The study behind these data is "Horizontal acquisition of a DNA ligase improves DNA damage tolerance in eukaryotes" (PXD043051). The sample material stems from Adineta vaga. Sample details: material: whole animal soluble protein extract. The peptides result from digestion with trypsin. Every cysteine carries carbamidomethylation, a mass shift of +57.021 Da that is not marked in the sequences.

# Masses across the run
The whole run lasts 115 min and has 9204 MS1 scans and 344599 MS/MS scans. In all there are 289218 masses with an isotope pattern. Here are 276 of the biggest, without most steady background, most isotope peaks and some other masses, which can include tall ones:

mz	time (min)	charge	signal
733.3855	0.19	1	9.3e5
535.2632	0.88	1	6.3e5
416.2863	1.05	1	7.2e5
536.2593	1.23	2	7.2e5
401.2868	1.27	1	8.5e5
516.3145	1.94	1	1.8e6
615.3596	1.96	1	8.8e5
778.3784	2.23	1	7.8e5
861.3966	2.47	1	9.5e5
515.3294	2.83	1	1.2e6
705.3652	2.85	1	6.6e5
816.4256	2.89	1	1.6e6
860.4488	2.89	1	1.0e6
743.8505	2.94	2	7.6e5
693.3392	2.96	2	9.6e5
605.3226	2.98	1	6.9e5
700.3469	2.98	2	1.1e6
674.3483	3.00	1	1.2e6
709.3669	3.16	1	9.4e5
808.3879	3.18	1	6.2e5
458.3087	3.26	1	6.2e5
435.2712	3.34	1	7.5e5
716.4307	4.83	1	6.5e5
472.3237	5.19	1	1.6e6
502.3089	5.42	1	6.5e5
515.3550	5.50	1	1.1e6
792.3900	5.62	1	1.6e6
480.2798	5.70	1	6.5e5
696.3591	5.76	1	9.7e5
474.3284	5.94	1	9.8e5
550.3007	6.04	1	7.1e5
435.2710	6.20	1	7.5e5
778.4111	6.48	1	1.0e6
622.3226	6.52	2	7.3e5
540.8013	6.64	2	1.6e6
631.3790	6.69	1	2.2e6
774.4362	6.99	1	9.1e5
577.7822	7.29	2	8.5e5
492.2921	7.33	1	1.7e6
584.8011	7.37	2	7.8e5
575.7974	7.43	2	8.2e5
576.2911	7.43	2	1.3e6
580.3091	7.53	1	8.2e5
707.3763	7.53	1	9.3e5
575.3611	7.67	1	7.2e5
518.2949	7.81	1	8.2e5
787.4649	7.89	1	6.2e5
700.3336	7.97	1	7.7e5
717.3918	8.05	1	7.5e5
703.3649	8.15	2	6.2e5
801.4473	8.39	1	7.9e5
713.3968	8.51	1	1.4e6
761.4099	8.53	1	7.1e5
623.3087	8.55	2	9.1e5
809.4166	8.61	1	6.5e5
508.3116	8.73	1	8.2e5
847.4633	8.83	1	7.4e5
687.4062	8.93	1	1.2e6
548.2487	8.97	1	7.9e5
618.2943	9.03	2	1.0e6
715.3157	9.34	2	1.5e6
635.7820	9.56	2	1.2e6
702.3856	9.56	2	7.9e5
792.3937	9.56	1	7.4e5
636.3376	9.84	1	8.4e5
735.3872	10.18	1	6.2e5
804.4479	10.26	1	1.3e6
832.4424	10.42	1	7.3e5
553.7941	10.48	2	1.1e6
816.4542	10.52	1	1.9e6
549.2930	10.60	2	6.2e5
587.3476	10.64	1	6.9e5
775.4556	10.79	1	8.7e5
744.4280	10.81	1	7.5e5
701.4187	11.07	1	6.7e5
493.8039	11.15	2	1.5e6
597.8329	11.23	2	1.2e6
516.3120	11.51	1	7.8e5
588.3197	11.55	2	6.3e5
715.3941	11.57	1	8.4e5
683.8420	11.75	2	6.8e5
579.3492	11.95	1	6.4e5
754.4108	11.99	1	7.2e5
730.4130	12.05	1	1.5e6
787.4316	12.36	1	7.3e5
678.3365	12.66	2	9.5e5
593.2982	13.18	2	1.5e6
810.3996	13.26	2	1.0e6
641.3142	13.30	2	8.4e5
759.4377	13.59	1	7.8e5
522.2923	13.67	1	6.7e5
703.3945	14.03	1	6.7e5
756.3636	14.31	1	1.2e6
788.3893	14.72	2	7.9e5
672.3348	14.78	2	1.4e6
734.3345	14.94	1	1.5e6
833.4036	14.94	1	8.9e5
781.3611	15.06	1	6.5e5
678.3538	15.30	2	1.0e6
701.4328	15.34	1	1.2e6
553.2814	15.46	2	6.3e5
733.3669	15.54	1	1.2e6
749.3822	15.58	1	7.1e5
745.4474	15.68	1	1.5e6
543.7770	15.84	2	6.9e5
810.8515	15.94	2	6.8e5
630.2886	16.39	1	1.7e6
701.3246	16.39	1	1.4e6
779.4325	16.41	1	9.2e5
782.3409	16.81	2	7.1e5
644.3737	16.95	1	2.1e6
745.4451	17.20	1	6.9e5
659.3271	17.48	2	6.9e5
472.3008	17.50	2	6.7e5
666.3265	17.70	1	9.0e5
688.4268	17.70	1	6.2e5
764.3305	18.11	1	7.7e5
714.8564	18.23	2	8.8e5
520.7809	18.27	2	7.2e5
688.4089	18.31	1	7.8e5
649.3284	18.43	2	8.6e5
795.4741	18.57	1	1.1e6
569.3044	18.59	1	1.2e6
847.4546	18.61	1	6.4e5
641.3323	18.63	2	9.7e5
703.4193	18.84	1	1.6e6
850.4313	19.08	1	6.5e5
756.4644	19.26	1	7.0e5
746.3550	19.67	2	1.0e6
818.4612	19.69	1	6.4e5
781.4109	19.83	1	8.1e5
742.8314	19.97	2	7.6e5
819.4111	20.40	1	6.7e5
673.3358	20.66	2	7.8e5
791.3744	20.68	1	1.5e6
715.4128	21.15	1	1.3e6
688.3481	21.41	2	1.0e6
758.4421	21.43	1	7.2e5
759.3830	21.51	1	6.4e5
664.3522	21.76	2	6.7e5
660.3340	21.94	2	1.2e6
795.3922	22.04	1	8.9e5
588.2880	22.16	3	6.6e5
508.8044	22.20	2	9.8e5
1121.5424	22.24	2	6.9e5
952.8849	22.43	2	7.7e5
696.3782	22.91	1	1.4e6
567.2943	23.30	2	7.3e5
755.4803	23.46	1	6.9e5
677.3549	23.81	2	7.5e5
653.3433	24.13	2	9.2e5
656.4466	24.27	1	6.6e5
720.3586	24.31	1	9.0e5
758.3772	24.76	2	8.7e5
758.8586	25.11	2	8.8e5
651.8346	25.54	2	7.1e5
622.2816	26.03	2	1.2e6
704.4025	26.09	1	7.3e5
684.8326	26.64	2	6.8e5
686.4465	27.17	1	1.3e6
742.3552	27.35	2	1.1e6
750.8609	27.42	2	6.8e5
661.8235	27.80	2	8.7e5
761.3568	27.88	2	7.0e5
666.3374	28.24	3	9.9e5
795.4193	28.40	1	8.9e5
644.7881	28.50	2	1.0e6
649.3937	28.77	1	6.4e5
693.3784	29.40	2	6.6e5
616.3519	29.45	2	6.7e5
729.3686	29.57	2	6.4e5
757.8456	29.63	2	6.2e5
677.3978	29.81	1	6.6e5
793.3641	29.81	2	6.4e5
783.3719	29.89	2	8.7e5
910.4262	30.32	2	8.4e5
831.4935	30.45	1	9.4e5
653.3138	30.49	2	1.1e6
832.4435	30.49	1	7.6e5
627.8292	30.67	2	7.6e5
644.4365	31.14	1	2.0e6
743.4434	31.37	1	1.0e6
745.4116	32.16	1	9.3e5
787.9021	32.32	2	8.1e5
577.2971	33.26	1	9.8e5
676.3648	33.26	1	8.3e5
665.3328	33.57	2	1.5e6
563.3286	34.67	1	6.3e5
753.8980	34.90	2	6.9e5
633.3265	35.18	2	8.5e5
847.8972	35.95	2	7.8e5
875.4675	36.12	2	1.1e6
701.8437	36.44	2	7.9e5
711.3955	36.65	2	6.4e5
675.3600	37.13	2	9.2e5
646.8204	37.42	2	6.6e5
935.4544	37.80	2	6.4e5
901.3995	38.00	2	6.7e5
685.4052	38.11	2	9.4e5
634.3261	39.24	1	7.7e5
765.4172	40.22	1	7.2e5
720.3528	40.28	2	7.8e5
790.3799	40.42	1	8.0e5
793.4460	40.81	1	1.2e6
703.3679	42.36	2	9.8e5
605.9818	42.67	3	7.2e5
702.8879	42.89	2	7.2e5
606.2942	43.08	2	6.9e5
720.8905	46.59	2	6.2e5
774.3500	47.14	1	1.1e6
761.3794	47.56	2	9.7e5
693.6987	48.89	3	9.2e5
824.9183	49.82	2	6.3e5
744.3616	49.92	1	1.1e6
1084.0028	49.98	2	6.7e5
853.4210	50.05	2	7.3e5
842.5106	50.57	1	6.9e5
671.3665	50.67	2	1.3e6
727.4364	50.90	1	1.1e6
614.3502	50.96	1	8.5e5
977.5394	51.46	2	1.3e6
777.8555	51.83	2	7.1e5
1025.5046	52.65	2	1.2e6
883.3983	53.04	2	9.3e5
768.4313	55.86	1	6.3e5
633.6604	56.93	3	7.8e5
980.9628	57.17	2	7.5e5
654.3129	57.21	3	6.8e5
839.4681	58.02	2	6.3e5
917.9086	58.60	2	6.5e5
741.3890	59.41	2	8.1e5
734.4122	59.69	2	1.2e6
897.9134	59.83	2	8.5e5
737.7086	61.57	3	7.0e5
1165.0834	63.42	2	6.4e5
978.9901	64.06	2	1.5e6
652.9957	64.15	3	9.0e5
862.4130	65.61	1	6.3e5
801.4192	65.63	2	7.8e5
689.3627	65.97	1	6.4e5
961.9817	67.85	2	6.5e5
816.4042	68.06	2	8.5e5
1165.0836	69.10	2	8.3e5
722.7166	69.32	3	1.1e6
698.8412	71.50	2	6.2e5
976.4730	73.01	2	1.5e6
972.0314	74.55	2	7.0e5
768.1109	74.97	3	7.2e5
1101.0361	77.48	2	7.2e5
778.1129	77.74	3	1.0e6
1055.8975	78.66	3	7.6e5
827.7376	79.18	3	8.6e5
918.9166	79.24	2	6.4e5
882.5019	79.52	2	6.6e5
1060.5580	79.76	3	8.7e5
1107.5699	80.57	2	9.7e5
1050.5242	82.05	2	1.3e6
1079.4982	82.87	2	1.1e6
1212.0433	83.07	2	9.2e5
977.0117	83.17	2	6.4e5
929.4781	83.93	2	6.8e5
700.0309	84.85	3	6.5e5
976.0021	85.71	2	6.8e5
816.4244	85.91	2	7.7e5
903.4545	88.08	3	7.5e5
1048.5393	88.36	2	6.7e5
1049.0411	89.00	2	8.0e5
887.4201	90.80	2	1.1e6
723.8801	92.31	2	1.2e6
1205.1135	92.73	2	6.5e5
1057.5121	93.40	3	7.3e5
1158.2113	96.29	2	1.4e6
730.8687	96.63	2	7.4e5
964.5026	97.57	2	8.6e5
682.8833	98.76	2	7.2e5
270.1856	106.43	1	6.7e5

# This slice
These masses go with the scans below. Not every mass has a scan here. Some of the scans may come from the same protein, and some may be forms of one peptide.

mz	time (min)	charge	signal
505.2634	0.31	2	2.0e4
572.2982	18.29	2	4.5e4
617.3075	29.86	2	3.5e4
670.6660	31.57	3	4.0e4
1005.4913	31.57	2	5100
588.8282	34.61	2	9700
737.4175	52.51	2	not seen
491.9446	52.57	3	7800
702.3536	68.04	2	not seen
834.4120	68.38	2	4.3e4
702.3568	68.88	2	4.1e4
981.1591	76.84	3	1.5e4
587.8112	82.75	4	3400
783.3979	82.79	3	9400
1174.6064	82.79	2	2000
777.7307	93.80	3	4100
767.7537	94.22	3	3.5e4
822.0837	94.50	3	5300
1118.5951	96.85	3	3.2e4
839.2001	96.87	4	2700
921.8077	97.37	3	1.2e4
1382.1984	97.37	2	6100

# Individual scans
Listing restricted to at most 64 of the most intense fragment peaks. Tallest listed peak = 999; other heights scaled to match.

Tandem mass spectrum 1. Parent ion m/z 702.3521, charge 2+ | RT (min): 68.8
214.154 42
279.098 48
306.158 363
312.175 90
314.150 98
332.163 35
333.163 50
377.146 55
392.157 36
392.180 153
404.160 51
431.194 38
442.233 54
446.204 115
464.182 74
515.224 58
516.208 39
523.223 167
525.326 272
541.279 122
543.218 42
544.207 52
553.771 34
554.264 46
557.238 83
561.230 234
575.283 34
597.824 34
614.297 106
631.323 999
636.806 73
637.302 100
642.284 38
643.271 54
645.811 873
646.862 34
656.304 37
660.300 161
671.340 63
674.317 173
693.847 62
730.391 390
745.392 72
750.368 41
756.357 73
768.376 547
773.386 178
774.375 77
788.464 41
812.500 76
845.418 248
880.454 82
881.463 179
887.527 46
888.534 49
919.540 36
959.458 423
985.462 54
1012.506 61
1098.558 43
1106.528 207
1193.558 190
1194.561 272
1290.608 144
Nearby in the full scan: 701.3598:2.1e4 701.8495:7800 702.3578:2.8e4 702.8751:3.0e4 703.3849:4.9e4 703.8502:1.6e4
Ion assignments:
y2	306.158
internal PSF-H2O	314.150
internal PSF	332.163
internal FND	377.146
y3-NH3	404.160
internal PSFN	446.204
b5-H2O	541.279
y9²⁺	553.771
internal PSFND	561.230
y5-NH3	614.297
y5	631.323
y11-H2O²⁺	636.806
y11-NH3²⁺	637.302
y11²⁺	645.811
b6-H2O	656.304
internal PSFNDV	660.300
b6	674.317
precursor-NH3²⁺	693.847
y6	730.391
a7	745.392
b7-NH3	756.357
b7	773.386
y7	845.418
y8	959.458
b10	1098.558
y9	1106.528
y10	1193.558
y10 13C	1194.561
y11	1290.608
Peptide call: IPSFNDVPLDMR (0.99)
From: xanthine dehydrogenase (QVE165_LOCUS3241, A0A813RK85, Adineta steineri)
Probably mixed in: DYLMIPPFDHR [z=2] - b2 279.098, y2 312.175, b3 392.180, b4 523.223, y6 768.376, y7 881.463, y8 1012.506

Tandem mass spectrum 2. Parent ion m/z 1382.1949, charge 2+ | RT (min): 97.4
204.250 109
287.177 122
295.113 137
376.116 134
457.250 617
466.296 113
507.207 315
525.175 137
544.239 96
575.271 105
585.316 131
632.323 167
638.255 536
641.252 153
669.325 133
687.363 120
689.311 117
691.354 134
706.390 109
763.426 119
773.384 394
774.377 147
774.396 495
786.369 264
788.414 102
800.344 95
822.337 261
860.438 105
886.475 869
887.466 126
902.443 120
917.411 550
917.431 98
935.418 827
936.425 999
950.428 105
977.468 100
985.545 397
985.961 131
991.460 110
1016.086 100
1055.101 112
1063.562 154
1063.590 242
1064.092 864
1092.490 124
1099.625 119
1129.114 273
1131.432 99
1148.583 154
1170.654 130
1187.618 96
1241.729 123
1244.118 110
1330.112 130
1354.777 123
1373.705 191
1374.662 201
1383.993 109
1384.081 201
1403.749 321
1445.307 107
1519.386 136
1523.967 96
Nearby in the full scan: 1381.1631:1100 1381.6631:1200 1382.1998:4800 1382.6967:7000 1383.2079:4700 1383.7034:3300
Ion assignments: -
Peptide call: no confident match

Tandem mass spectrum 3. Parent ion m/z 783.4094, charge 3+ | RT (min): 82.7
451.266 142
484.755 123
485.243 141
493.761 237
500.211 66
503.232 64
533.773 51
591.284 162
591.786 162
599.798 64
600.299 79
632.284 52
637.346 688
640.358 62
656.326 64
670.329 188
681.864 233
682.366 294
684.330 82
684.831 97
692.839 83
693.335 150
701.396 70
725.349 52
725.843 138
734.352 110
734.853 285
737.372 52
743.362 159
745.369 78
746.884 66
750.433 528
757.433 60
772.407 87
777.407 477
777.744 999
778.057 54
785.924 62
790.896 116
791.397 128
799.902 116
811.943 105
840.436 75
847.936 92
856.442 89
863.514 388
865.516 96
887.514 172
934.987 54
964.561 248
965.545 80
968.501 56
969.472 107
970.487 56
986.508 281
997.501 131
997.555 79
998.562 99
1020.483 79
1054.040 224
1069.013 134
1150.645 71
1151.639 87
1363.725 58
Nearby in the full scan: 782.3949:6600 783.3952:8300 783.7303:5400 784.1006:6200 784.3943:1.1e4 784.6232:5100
Ion assignments:
y3	451.266
b8-H2O²⁺	484.755
b8-NH3²⁺	485.243
b8²⁺	493.761
internal PDWT	500.211
b9-NH3²⁺	533.773
b10-NH3²⁺	591.284
b10-NH3²⁺ 13C	591.786
b10²⁺	599.798
b10²⁺ 13C	600.299
y4	637.346
y10²⁺	681.864
y10²⁺ 13C	682.366
b11-NH3²⁺	684.330
b11-NH3²⁺ 13C	684.831
b11²⁺	692.839
b12-H2O²⁺	734.352
b12-NH3²⁺	734.853
y11-H2O²⁺	737.372
b12²⁺	743.362
y5	750.433
precursor-H2O³⁺	777.407
precursor-NH3³⁺	777.744
b13-H2O²⁺	790.896
b13-NH3²⁺	791.397
b13²⁺	799.902
b7-NH3	840.436
b14-NH3²⁺	847.936
b14²⁺	856.442
y6	863.514
y7	964.561
b8-H2O	968.501
b8-NH3	969.472
b8	986.508
y15²⁺	997.501
y16²⁺	1054.040
y8	1150.645
y8 13C	1151.639
Peptide call: QIIEHHVEPDWTLLWYLR (0.99)
From: a variant or close relative of xanthine dehydrogenase (QVE165_LOCUS3241, A0A813RK85, Adineta steineri)

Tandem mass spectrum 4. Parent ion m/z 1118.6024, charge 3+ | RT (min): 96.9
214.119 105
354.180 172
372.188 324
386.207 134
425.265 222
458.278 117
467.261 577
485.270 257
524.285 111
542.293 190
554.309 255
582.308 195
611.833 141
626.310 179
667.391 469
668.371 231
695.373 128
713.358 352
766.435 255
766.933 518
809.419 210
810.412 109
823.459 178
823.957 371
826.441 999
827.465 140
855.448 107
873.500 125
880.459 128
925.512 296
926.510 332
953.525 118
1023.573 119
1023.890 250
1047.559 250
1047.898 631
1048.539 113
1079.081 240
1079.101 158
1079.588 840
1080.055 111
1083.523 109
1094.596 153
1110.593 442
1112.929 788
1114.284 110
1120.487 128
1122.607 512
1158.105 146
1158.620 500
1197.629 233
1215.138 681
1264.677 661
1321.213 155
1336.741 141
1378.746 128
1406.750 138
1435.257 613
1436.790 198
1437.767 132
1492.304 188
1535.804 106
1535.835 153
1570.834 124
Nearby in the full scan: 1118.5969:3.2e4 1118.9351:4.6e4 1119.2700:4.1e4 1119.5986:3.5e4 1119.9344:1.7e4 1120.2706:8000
Ion assignments:
b2	214.119
b4-H2O	354.180
b4	372.188
y3	425.265
b5-H2O	467.261
b5	485.270
b6-H2O	524.285
b6	542.293
y4	554.309
y11²⁺	611.833
internal PISDVN	626.310
y5	667.391
y12²⁺	668.371
b8	713.358
y14²⁺	766.435
b9-NH3	809.419
y15²⁺	823.459
b9	826.441
b10	925.512
b10 13C	926.510
y9	1023.573
y30³⁺	1023.890
y31³⁺	1047.559
y31³⁺ 13C	1047.898
y20²⁺	1079.081
y10	1094.596
b12	1110.593
precursor-NH3³⁺	1112.929
y21²⁺	1122.607
y22²⁺	1158.105
b13	1197.629
y23²⁺	1215.138
y24²⁺	1264.677
y25²⁺	1321.213
y27²⁺	1406.750
y28²⁺	1435.257
y31²⁺	1570.834
Peptide call: NVASLGGNIVNASPISDVNPVLQAADAVLELHR (0.99)
From: a variant or close relative of xanthine dehydrogenase (QVE165_LOCUS3241, A0A813RK85, Adineta steineri)

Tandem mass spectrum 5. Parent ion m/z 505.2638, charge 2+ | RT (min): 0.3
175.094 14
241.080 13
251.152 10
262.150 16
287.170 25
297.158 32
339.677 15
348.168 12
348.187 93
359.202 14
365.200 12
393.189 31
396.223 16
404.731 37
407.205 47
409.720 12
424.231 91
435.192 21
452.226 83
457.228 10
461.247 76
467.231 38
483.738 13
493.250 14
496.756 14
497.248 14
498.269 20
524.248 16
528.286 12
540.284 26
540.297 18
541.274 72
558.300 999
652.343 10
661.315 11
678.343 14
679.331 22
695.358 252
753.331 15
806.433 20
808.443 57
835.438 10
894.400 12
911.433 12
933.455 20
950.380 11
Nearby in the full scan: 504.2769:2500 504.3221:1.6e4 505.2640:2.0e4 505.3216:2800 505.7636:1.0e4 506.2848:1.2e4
Ion assignments:
internal LH	251.152
y2	262.150
a3	287.170
b3-H2O	297.158
y6²⁺	348.187
a4	424.231
b4	452.226
y4	461.247
y5-H2O	540.284
y5-NH3	541.274
y5	558.300
y6	695.358
y7	808.443
Peptide call: SNLHPAQSR (0.99)
From: xanthine dehydrogenase (QVE165_LOCUS3241, A0A813RK85, Adineta steineri)

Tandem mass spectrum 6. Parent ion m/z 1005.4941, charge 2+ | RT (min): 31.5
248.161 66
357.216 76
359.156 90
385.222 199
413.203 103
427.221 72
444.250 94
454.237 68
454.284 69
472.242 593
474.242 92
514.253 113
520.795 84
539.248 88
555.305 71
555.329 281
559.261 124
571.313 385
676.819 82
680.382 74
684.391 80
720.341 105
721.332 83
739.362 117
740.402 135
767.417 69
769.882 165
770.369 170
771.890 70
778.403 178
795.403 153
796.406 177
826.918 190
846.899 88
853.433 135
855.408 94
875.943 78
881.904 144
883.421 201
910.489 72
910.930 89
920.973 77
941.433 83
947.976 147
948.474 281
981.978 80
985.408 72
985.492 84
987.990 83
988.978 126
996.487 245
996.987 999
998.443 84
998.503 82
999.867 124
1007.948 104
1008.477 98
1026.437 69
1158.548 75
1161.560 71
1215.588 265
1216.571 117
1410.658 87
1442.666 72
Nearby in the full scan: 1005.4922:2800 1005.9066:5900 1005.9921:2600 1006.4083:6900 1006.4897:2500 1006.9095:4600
Ion assignments:
y2	248.161
internal GSVL	357.216
b4	359.156
y3	385.222
b5-H2O	454.237
b5	472.242
y5	555.329
b6	571.313
y13²⁺	676.819
y14²⁺	720.341
y7	740.402
y15²⁺	769.882
b8	795.403
y8-H2O	853.433
y17²⁺	875.943
b18²⁺	881.904
y19²⁺	947.976
y19²⁺ 13C	948.474
precursor-H2O²⁺	996.487
precursor-NH3²⁺	996.987
y11	1158.548
y12	1215.588
Peptide call: DGSVLVSHGGTEMGQGLHTK (0.99)
From: xanthine dehydrogenase (QVE165_LOCUS3241, A0A813RK85, Adineta steineri)

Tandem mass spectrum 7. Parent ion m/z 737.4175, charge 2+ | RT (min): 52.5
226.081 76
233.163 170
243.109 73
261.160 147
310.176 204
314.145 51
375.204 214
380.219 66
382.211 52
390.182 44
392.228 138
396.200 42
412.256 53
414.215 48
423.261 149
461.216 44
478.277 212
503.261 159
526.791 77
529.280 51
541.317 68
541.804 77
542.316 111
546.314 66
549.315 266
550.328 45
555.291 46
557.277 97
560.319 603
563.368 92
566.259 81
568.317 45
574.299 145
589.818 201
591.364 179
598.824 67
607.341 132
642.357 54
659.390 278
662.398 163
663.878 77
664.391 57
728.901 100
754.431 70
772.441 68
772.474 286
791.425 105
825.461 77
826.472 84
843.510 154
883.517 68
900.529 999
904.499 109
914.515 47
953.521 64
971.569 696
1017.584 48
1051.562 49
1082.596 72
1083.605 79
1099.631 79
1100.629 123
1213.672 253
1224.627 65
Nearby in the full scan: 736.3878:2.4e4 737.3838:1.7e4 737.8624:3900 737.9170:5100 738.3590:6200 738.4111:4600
Ion assignments:
a2	233.163
internal NQ	243.109
b2	261.160
y2	310.176
internal NQA	314.145
b3	375.204
internal HIY	414.215
y3	423.261
b4	503.261
y10-NH3²⁺	541.804
b5-NH3	557.277
y4	560.319
b5	574.299
y11-NH3²⁺	598.824
y11²⁺	607.341
y5-NH3	642.357
y5	659.390
y12²⁺	663.878
precursor-NH3²⁺	728.901
y6	772.474
y7	843.510
y8-NH3	883.517
y8	900.529
b9	914.515
y9	971.569
b10	1051.562
y10-NH3	1082.596
y10-NH3 13C	1083.605
y10	1099.631
y11	1213.672
Peptide call: FLNQAGALVHIYK (0.99)
From: xanthine dehydrogenase (QVE165_LOCUS3241, A0A813RK85, Adineta steineri)

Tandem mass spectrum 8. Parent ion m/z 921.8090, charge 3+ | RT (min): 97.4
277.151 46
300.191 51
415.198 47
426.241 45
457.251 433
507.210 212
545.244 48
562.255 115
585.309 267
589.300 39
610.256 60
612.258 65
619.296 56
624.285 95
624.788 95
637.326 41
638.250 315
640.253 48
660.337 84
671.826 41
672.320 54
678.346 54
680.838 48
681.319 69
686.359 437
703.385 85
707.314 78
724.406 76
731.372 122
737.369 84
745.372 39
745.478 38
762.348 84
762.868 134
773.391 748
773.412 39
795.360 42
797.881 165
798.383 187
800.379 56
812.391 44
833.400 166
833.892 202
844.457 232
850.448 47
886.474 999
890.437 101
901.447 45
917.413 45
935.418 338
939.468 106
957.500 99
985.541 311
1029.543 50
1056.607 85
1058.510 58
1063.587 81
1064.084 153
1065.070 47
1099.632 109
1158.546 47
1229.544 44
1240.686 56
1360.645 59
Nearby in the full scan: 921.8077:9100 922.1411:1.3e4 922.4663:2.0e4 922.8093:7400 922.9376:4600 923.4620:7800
Ion assignments: -
Peptide call: no confident match

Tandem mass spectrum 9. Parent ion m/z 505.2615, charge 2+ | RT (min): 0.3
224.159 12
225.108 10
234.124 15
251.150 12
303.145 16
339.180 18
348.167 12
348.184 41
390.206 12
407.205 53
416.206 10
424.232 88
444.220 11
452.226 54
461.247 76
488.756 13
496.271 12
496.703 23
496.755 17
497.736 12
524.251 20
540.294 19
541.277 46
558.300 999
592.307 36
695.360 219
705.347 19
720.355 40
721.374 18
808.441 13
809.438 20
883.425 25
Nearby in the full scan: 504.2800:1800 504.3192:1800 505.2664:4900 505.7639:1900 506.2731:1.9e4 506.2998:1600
The same precursor as scan 5 and at about the same time. Shared peaks include scan 5's b4, y4, y5, y6, y6²⁺ and y7.
Ion assignments:
internal LH	251.150
y6-H2O²⁺	339.180
y6²⁺	348.184
y3	390.206
a4	424.232
y4-NH3	444.220
b4	452.226
y4	461.247
precursor-NH3²⁺	496.755
y5-H2O	540.294
y5-NH3	541.277
y5	558.300
y6	695.360
y7	808.441
Peptide call: SNLHPAQSR (0.99)
From: xanthine dehydrogenase (QVE165_LOCUS3241, A0A813RK85, Adineta steineri)

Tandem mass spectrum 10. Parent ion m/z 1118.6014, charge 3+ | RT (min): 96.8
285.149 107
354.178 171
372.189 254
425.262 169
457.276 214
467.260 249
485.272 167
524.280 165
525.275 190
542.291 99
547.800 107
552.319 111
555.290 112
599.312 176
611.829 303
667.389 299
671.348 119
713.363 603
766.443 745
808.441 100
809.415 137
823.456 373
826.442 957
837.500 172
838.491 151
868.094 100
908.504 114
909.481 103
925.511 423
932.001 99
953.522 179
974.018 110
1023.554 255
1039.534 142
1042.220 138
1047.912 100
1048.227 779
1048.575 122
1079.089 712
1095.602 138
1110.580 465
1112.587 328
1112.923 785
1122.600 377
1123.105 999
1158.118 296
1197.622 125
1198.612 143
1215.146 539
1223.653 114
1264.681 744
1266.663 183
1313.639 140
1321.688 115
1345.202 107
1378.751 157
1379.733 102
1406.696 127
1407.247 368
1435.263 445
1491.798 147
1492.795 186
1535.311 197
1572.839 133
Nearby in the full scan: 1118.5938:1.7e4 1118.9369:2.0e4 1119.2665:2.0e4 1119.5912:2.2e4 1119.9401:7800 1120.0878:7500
The same precursor as scan 4 and at about the same time. Recurring here: scan 4's y11²⁺, y15²⁺, y20²⁺, y21²⁺, y22²⁺, y23²⁺, y24²⁺ and y28²⁺.
Ion assignments:
b4-H2O	354.178
b4	372.189
y3	425.262
a5	457.276
b5-H2O	467.260
b5	485.272
b6-H2O	524.280
b6-NH3	525.275
b6	542.291
y10²⁺	547.800
b7	599.312
y11²⁺	611.829
y5	667.389
b8	713.363
b9-H2O	808.441
b9-NH3	809.415
y15²⁺	823.456
b9	826.442
y7	837.500
b10	925.511
y18²⁺	974.018
y9	1023.554
y20²⁺	1079.089
b12	1110.580
precursor-H2O³⁺	1112.587
precursor-NH3³⁺	1112.923
y21²⁺	1122.600
y22²⁺	1158.118
b13	1197.622
y23²⁺	1215.146
y24²⁺	1264.681
y28²⁺	1435.263
y29²⁺	1491.798
y30²⁺	1535.311
Peptide call: NVASLGGNIVNASPISDVNPVLQAADAVLELHR (0.99)
From: a variant or close relative of xanthine dehydrogenase (QVE165_LOCUS3241, A0A813RK85, Adineta steineri)

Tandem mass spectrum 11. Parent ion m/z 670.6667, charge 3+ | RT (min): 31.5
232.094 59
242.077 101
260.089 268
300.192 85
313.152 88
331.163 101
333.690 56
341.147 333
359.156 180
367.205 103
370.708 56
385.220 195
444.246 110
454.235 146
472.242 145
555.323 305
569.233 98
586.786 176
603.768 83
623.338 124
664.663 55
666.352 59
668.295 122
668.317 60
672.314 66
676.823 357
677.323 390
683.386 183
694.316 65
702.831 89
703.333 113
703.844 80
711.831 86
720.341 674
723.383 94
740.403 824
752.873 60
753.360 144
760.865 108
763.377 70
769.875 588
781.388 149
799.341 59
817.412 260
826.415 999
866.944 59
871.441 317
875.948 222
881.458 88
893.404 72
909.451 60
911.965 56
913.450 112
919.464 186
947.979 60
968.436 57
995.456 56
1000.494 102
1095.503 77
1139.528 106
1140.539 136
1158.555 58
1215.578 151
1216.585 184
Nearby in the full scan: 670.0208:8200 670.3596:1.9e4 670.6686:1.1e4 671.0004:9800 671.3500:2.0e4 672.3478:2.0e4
The same neutral mass as scan 6, in a different charge state and at about the same time. The peaks in common include that scan's y7, y11, y12, y13²⁺, y14²⁺, y15²⁺, y17²⁺ and y19²⁺.
Ion assignments:
a3	232.094
b3-H2O	242.077
b3	260.089
internal SVL	300.192
a4	331.163
b4-H2O	341.147
b4	359.156
y3-H2O	367.205
y7²⁺	370.708
y3	385.220
a5	444.246
b5-H2O	454.235
b5	472.242
y5	555.323
precursor-H2O³⁺	664.663
y6-NH3	666.352
y13-NH3²⁺	668.317
y13²⁺	676.823
y13²⁺ 13C	677.323
y6	683.386
y14-NH3²⁺	711.831
y14²⁺	720.341
y7-NH3	723.383
y7	740.403
y15-H2O²⁺	760.865
y15²⁺	769.875
y16-H2O²⁺	817.412
y16²⁺	826.415
y17-H2O²⁺	866.944
y8	871.441
y17²⁺	875.948
b10	909.451
y18²⁺	919.464
y19²⁺	947.979
y9	1000.494
b12	1139.528
y11-H2O	1140.539
y11	1158.555
y12	1215.578
y12 13C	1216.585
Peptide call: DGSVLVSHGGTEMGQGLHTK (0.99)
From: xanthine dehydrogenase (QVE165_LOCUS3241, A0A813RK85, Adineta steineri)

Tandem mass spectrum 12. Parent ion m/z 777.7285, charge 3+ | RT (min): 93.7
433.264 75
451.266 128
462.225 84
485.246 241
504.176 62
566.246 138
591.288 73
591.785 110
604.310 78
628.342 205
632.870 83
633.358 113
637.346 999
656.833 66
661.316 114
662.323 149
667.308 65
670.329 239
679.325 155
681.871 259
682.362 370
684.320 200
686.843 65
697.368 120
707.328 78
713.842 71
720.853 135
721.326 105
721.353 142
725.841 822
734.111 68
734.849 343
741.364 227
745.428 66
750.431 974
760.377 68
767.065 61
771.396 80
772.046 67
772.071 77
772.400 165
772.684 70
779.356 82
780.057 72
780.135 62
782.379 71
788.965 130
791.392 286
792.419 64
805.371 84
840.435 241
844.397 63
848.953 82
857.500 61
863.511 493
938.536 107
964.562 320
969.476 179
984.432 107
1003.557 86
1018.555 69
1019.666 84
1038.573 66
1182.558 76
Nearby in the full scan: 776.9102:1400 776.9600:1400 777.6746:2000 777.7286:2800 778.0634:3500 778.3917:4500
Relative to scan 3, this peptide measures about 17.04 Da lighter. Shared peaks include that scan's y3, y4, y5, y6, y7 and y10²⁺. Moved by the same mass, divided by the ion's charge: that scan's b8 to 969.476, b8²⁺ to 485.246, b10²⁺ to 591.288, b11²⁺ to 684.320, b12²⁺ to 734.849.
Ion assignments:
y3	451.266
b8²⁺	485.246
b10²⁺	591.288
b5	604.310
y4	637.346
y10²⁺	681.871
b11²⁺	684.320
b12-H2O²⁺	725.841
b12²⁺	734.849
b6	741.364
y5	750.431
precursor-NH3³⁺	772.071
precursor-NH3³⁺ 13C	772.400
b13-H2O²⁺	782.379
b13²⁺	791.392
b7	840.435
y6	863.511
y7	964.562
b8	969.476
Peptide call: [-17.0265]-QIIEHHVEPDWTLLWYLR (0.90)
From: a variant or close relative of xanthine dehydrogenase (QVE165_LOCUS3241, A0A813RK85, Adineta steineri)

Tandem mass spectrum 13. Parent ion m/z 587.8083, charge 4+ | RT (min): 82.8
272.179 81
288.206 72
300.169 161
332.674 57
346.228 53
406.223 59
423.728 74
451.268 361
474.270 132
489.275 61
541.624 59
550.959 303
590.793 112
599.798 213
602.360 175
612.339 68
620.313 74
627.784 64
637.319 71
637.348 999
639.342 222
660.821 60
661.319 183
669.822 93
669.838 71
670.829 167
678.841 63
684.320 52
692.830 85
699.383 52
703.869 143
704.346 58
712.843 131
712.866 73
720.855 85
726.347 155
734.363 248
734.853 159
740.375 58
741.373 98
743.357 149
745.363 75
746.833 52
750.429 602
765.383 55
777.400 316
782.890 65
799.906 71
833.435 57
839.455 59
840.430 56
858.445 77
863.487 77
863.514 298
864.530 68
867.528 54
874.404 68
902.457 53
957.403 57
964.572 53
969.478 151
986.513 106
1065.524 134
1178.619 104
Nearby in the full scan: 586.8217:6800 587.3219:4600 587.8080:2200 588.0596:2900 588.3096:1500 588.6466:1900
The same neutral mass as scan 3, in a different charge state and at about the same time. Recurring here: that scan's b11²⁺, b12²⁺, b13²⁺, y3, y4, y5, y6 and y7.
Ion assignments:
internal LW-CO	272.179
y2	288.206
internal LW	300.169
y3	451.268
y7-NH3²⁺	474.270
b10-H2O²⁺	590.793
b10²⁺	599.798
y4-NH3	620.313
y4	637.348
b11-NH3²⁺	684.320
b11²⁺	692.830
b12-H2O²⁺	734.363
b12-NH3²⁺	734.853
b6-H2O	740.375
b6-NH3	741.373
b12²⁺	743.357
y5	750.429
b13²⁺	799.906
b7-H2O	839.455
b7-NH3	840.430
y6	863.514
y7	964.572
b8-NH3	969.478
b8	986.513
Peptide call: QIIEHHVEPDWTLLWYLR (0.90)
From: a variant or close relative of xanthine dehydrogenase (QVE165_LOCUS3241, A0A813RK85, Adineta steineri)

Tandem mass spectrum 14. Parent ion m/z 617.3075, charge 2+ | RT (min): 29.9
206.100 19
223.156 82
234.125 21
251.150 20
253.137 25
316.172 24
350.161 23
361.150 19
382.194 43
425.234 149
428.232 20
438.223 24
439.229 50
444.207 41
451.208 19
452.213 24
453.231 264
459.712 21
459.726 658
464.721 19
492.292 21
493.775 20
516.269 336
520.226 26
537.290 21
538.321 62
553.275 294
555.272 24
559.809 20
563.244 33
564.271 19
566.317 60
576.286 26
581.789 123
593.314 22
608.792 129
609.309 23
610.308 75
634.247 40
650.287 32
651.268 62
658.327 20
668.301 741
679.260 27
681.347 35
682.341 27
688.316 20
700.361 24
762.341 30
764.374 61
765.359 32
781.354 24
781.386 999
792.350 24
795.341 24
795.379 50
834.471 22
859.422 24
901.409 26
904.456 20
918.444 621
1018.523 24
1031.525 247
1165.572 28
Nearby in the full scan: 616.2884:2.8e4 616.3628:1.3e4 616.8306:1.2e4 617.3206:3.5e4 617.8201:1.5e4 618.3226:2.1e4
Ion assignments: -
Peptide call: unidentified

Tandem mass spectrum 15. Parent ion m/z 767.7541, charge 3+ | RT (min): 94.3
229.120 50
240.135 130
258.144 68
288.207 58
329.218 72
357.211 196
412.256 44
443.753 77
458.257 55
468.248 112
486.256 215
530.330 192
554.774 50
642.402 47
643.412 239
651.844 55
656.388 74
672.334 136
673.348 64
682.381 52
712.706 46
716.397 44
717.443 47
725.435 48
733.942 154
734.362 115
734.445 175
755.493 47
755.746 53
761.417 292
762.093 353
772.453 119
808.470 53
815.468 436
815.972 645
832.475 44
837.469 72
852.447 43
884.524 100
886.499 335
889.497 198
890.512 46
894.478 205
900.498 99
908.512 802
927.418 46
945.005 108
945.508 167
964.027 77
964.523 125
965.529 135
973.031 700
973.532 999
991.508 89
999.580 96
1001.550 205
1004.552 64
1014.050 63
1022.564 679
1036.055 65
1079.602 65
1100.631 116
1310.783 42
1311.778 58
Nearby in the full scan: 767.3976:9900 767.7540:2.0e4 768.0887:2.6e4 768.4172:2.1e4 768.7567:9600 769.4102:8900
Ion assignments:
b3-H2O	240.135
b3	258.144
y7²⁺	443.753
y4	530.330
y5	643.412
b11²⁺	651.844
y6	772.453
y7	886.499
y8	999.580
y16-NH3²⁺	1014.050
y16²⁺	1022.564
y9	1100.631
Peptide call: GSLIEWYRPVTLNELLQ[+0.9840]LR (0.95)
From: xanthine dehydrogenase (QVE165_LOCUS3241, A0A813RK85, Adineta steineri)

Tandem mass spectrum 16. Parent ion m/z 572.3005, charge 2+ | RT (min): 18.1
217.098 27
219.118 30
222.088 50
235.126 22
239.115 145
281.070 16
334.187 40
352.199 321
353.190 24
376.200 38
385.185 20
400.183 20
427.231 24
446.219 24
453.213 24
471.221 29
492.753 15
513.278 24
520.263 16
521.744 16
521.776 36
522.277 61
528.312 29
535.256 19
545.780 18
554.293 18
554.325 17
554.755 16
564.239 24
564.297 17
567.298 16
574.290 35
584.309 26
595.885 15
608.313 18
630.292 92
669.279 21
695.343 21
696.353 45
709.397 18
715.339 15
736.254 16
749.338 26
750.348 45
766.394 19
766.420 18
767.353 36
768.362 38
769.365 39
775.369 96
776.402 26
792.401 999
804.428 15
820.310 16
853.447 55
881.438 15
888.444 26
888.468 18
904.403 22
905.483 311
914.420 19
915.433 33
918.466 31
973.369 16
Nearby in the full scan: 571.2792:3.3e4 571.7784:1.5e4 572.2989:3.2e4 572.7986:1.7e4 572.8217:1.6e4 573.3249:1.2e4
Ion assignments:
b2	239.115
b3-H2O	334.187
b3	352.199
y3-NH3	376.200
internal PSNT	400.183
internal PSNTA	471.221
y9²⁺	521.776
y5	608.313
y6	695.343
y7-NH3	775.369
y7	792.401
y8-NH3	888.468
y8	905.483
Peptide call: THLPSNTAFR (0.95)
From: xanthine dehydrogenase (QVE165_LOCUS3241, A0A813RK85, Adineta steineri)

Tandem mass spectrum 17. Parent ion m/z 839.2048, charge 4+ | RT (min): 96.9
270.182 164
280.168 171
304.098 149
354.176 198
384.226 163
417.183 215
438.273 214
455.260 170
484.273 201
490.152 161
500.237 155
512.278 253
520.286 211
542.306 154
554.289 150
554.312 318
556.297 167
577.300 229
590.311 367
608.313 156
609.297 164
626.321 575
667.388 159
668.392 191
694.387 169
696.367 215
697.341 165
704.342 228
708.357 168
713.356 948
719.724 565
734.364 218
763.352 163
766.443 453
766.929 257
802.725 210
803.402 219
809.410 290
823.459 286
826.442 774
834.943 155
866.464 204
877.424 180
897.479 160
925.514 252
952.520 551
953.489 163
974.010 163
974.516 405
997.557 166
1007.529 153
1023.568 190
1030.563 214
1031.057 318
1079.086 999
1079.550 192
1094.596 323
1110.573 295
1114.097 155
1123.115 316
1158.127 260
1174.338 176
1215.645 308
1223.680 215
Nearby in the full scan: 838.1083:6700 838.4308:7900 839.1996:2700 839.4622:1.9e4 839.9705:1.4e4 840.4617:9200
The same neutral mass as scan 4, at another charge and at about the same time. The peaks in common include scan 4's b12, y4, y5, y9, y10, y15²⁺, y20²⁺ and y22²⁺.
Ion assignments:
b4-H2O	354.176
internal GNIV	384.226
internal PVLQ	438.273
y9²⁺	512.278
y4	554.312
y5	667.388
b8	713.356
y20³⁺	719.724
y6	766.443
b9-NH3	809.410
y15²⁺	823.459
b9	826.442
precursor-NH3⁴⁺	834.943
b10	925.514
y8	952.520
y18²⁺	974.010
y9	1023.568
y19²⁺	1030.563
y19²⁺ 13C	1031.057
y20²⁺	1079.086
y10	1094.596
b12	1110.573
y21-NH3²⁺	1114.097
y22²⁺	1158.127
Peptide call: NVASLGGNIVNASPISDVNPVLQAADAVLELHR (0.90)
From: a variant or close relative of xanthine dehydrogenase (QVE165_LOCUS3241, A0A813RK85, Adineta steineri)

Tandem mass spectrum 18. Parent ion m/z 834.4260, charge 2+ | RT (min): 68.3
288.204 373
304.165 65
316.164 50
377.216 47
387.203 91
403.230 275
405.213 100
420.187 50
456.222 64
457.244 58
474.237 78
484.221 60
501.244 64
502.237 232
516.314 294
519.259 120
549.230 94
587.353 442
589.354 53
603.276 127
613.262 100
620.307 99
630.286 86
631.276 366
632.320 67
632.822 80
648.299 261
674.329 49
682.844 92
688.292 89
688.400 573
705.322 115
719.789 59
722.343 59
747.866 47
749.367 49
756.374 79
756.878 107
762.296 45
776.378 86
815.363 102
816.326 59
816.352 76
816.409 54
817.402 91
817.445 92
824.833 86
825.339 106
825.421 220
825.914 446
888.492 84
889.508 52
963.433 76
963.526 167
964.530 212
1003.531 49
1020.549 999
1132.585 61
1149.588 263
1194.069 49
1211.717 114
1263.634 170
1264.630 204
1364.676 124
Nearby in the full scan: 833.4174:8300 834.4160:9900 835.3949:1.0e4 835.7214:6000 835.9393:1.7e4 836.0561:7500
Ion assignments:
y2	288.204
b3	304.165
a4	377.216
b4-H2O	387.203
y3	403.230
b4	405.213
internal GFTN	420.187
b5-H2O	501.244
b5-NH3	502.237
y4	516.314
b5	519.259
y5	587.353
b6-NH3	630.286
y11²⁺	632.320
y11²⁺ 13C	632.822
y12-NH3²⁺	674.329
y12²⁺	682.844
y6	688.400
y13-NH3²⁺	747.866
y13²⁺	756.374
y13²⁺ 13C	756.878
y14-NH3²⁺	776.378
b8-H2O	815.363
b8-NH3	816.352
precursor-H2O²⁺	825.421
precursor-NH3²⁺	825.914
b9-NH3	963.433
y9-H2O	1003.531
y10	1149.588
y11	1263.634
y11 13C	1264.630
y12	1364.676
Peptide call: VGFTNQGEFTALDIR (0.99)
From: xanthine dehydrogenase (QVE165_LOCUS3241, A0A813RK85, Adineta steineri)

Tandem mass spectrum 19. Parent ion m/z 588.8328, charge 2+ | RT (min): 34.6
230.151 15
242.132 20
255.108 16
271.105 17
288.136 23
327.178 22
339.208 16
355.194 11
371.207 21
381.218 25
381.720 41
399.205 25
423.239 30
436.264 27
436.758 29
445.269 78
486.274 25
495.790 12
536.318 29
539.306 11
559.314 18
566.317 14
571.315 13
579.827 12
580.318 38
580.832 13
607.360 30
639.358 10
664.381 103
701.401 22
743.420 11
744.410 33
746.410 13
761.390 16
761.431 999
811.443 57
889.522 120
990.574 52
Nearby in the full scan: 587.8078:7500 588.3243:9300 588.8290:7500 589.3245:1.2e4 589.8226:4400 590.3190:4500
Ion assignments:
internal TK	230.151
b2	288.136
y7²⁺	381.218
b3-NH3	399.205
y3	423.239
y8-H2O²⁺	436.264
y8-NH3²⁺	436.758
y8²⁺	445.269
internal PGALF	486.274
y9²⁺	495.790
y4	536.318
precursor-H2O²⁺	579.827
precursor-NH3²⁺	580.318
y5	607.360
y6	664.381
y7-H2O	743.420
y7-NH3	744.410
y7	761.431
y8	889.522
y9	990.574
Peptide call: WTKPGALFTR (0.99)
From: xanthine dehydrogenase (QVE165_LOCUS3241, A0A813RK85, Adineta steineri)

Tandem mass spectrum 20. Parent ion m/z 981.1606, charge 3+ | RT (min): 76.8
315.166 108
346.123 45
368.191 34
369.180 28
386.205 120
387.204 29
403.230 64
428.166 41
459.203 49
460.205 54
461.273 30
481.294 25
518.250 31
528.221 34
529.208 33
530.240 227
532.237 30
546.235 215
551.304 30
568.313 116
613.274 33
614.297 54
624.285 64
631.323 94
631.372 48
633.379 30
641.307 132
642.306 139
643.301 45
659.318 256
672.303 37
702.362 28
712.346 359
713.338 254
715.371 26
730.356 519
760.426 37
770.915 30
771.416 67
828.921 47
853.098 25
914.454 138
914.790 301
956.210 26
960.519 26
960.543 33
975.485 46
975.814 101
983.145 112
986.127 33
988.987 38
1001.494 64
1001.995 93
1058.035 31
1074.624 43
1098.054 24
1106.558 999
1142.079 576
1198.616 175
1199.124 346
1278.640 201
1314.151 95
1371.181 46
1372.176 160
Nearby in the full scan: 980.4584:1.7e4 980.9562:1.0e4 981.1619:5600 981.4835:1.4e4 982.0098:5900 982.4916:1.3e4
Ion assignments:
b3	315.166
b4-H2O	368.191
b4-NH3	369.180
b4	386.205
internal NACL	459.203
y5	461.273
b5-H2O	528.221
b5-NH3	529.208
b5	546.235
a6	631.323
y7	631.372
b6-H2O	641.307
b6	659.318
internal PLCSVD	672.303
a7	702.362
b7-H2O	712.346
b7-NH3	713.338
b7	730.356
y8	760.426
y15²⁺	770.915
y26³⁺	914.454
y26³⁺ 13C	914.790
y10	960.543
precursor-NH3³⁺	975.485
precursor-NH3³⁺ 13C	975.814
y19²⁺	1001.494
y19²⁺ 13C	1001.995
y20²⁺	1058.035
y21-NH3²⁺	1098.054
y21²⁺	1106.558
y22²⁺	1142.079
y23²⁺	1198.616
y23²⁺ 13C	1199.124
y24²⁺	1278.640
y25²⁺	1314.151
y26²⁺	1371.181
Peptide call: TVNACLAPLCSVDGCHIITVEGLGSVAK (0.90)
From: xanthine dehydrogenase (QVE165_LOCUS3241, A0A813RK85, Adineta steineri)

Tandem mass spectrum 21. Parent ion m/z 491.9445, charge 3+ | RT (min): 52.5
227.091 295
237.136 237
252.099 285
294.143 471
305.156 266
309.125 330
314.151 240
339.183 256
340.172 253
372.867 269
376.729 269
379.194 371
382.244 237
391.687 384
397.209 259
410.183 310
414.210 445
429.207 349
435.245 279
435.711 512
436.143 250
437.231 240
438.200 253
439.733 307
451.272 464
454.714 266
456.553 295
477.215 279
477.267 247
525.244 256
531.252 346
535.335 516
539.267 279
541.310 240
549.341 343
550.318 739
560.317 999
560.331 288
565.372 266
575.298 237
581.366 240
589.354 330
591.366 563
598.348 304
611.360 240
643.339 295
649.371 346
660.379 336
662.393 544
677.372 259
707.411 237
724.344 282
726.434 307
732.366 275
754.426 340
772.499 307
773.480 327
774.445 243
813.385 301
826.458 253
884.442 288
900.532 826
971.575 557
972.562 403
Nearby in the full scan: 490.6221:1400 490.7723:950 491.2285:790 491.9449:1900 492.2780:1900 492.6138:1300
Same neutral mass as scan 7, at another charge and at about the same time. Recurring here: that scan's y4, y8 and y9.
Ion assignments:
y10²⁺	550.318
y4	560.317
y8	900.532
y9	971.575
Peptide call: FLNQAGALVHIYK (0.90)
From: xanthine dehydrogenase (QVE165_LOCUS3241, A0A813RK85, Adineta steineri)

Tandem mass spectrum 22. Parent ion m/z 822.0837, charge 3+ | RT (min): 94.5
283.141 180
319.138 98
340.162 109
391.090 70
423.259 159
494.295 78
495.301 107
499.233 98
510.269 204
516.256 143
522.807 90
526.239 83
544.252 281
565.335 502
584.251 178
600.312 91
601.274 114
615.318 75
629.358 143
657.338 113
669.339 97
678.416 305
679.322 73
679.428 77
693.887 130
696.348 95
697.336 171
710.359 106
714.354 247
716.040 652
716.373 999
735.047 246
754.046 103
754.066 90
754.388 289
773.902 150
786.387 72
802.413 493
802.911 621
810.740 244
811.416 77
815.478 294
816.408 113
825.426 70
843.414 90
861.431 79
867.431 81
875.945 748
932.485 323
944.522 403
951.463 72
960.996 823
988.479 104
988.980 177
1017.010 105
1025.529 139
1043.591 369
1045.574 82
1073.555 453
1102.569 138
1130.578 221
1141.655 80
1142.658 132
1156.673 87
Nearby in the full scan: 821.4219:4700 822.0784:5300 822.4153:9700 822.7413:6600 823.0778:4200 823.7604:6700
Ion assignments: -
Peptide call: unassigned

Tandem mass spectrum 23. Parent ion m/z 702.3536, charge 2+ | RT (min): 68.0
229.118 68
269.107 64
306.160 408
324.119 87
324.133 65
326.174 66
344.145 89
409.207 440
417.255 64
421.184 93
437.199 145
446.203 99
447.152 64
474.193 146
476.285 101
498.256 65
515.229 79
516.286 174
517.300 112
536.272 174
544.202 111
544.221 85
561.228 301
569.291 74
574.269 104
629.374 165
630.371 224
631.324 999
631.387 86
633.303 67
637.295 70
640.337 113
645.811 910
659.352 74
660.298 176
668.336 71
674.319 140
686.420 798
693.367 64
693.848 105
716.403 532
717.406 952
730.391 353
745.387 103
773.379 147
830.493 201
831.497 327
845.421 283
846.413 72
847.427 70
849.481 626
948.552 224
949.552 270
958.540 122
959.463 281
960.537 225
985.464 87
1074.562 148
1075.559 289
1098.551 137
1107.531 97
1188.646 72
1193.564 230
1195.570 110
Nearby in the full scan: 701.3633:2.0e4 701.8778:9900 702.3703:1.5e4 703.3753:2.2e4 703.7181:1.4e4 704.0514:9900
Same precursor as scan 1. Shared peaks include that scan's b10, y2, y5, y6, y7, y8, y10 and y11²⁺.
Ion assignments:
y2	306.160
y3	421.184
internal PSFN	446.203
internal PSFND	561.228
y5	631.324
y11-NH3²⁺	637.295
y11²⁺	645.811
internal PSFNDV	660.298
b6	674.319
precursor-NH3²⁺	693.848
y6	730.391
a7	745.387
b7	773.379
y7	845.421
y8	959.463
b10	1098.551
y10	1193.564
Peptide call: IPSFNDVPLDMR (0.99)
From: xanthine dehydrogenase (QVE165_LOCUS3241, A0A813RK85, Adineta steineri)

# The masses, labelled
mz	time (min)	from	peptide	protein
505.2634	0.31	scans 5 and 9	SNLHPAQSR	xanthine dehydrogenase (A0A813RK85)
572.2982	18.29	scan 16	THLPSNTAFR	xanthine dehydrogenase (A0A813RK85)
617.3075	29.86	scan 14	unknown	-
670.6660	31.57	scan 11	DGSVLVSHGGTEMGQGLHTK	xanthine dehydrogenase (A0A813RK85)
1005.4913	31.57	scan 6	DGSVLVSHGGTEMGQGLHTK	xanthine dehydrogenase (A0A813RK85)
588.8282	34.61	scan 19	WTKPGALFTR	xanthine dehydrogenase (A0A813RK85)
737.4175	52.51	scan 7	FLNQAGALVHIYK	xanthine dehydrogenase (A0A813RK85)
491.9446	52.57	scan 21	FLNQAGALVHIYK	xanthine dehydrogenase (A0A813RK85)
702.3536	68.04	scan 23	IPSFNDVPLDMR	xanthine dehydrogenase (A0A813RK85)
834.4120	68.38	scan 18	VGFTNQGEFTALDIR	xanthine dehydrogenase (A0A813RK85)
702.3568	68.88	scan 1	IPSFNDVPLDMR	xanthine dehydrogenase (A0A813RK85)
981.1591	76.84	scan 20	TVNACLAPLCSVDGCHIITVEGLGSVAK	xanthine dehydrogenase (A0A813RK85)
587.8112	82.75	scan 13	QIIEHHVEPDWTLLWYLR	a variant or close relative of xanthine dehydrogenase (A0A813RK85)
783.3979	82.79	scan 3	QIIEHHVEPDWTLLWYLR	a variant or close relative of xanthine dehydrogenase (A0A813RK85)
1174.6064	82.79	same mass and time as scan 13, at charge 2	QIIEHHVEPDWTLLWYLR	a variant or close relative of xanthine dehydrogenase (A0A813RK85)
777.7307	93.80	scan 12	[-17.0265]-QIIEHHVEPDWTLLWYLR	a variant or close relative of xanthine dehydrogenase (A0A813RK85)
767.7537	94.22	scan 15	GSLIEWYRPVTLNELLQ[+0.9840]LR	xanthine dehydrogenase (A0A813RK85)
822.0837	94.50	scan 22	unknown	-
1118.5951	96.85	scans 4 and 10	NVASLGGNIVNASPISDVNPVLQAADAVLELHR	a variant or close relative of xanthine dehydrogenase (A0A813RK85)
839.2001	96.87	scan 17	NVASLGGNIVNASPISDVNPVLQAADAVLELHR	a variant or close relative of xanthine dehydrogenase (A0A813RK85)
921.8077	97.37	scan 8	unknown	-
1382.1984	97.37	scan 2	unknown	-

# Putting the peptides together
- Scans 1, 3, 4, 5, 6, 7, 9, 10, 11, 12, 13, 15, 16, 17, 18, 19, 20, 21 and 23: 11 peptides of xanthine dehydrogenase (QVE165_LOCUS3241, A0A813RK85, Adineta steineri) or of its close relatives.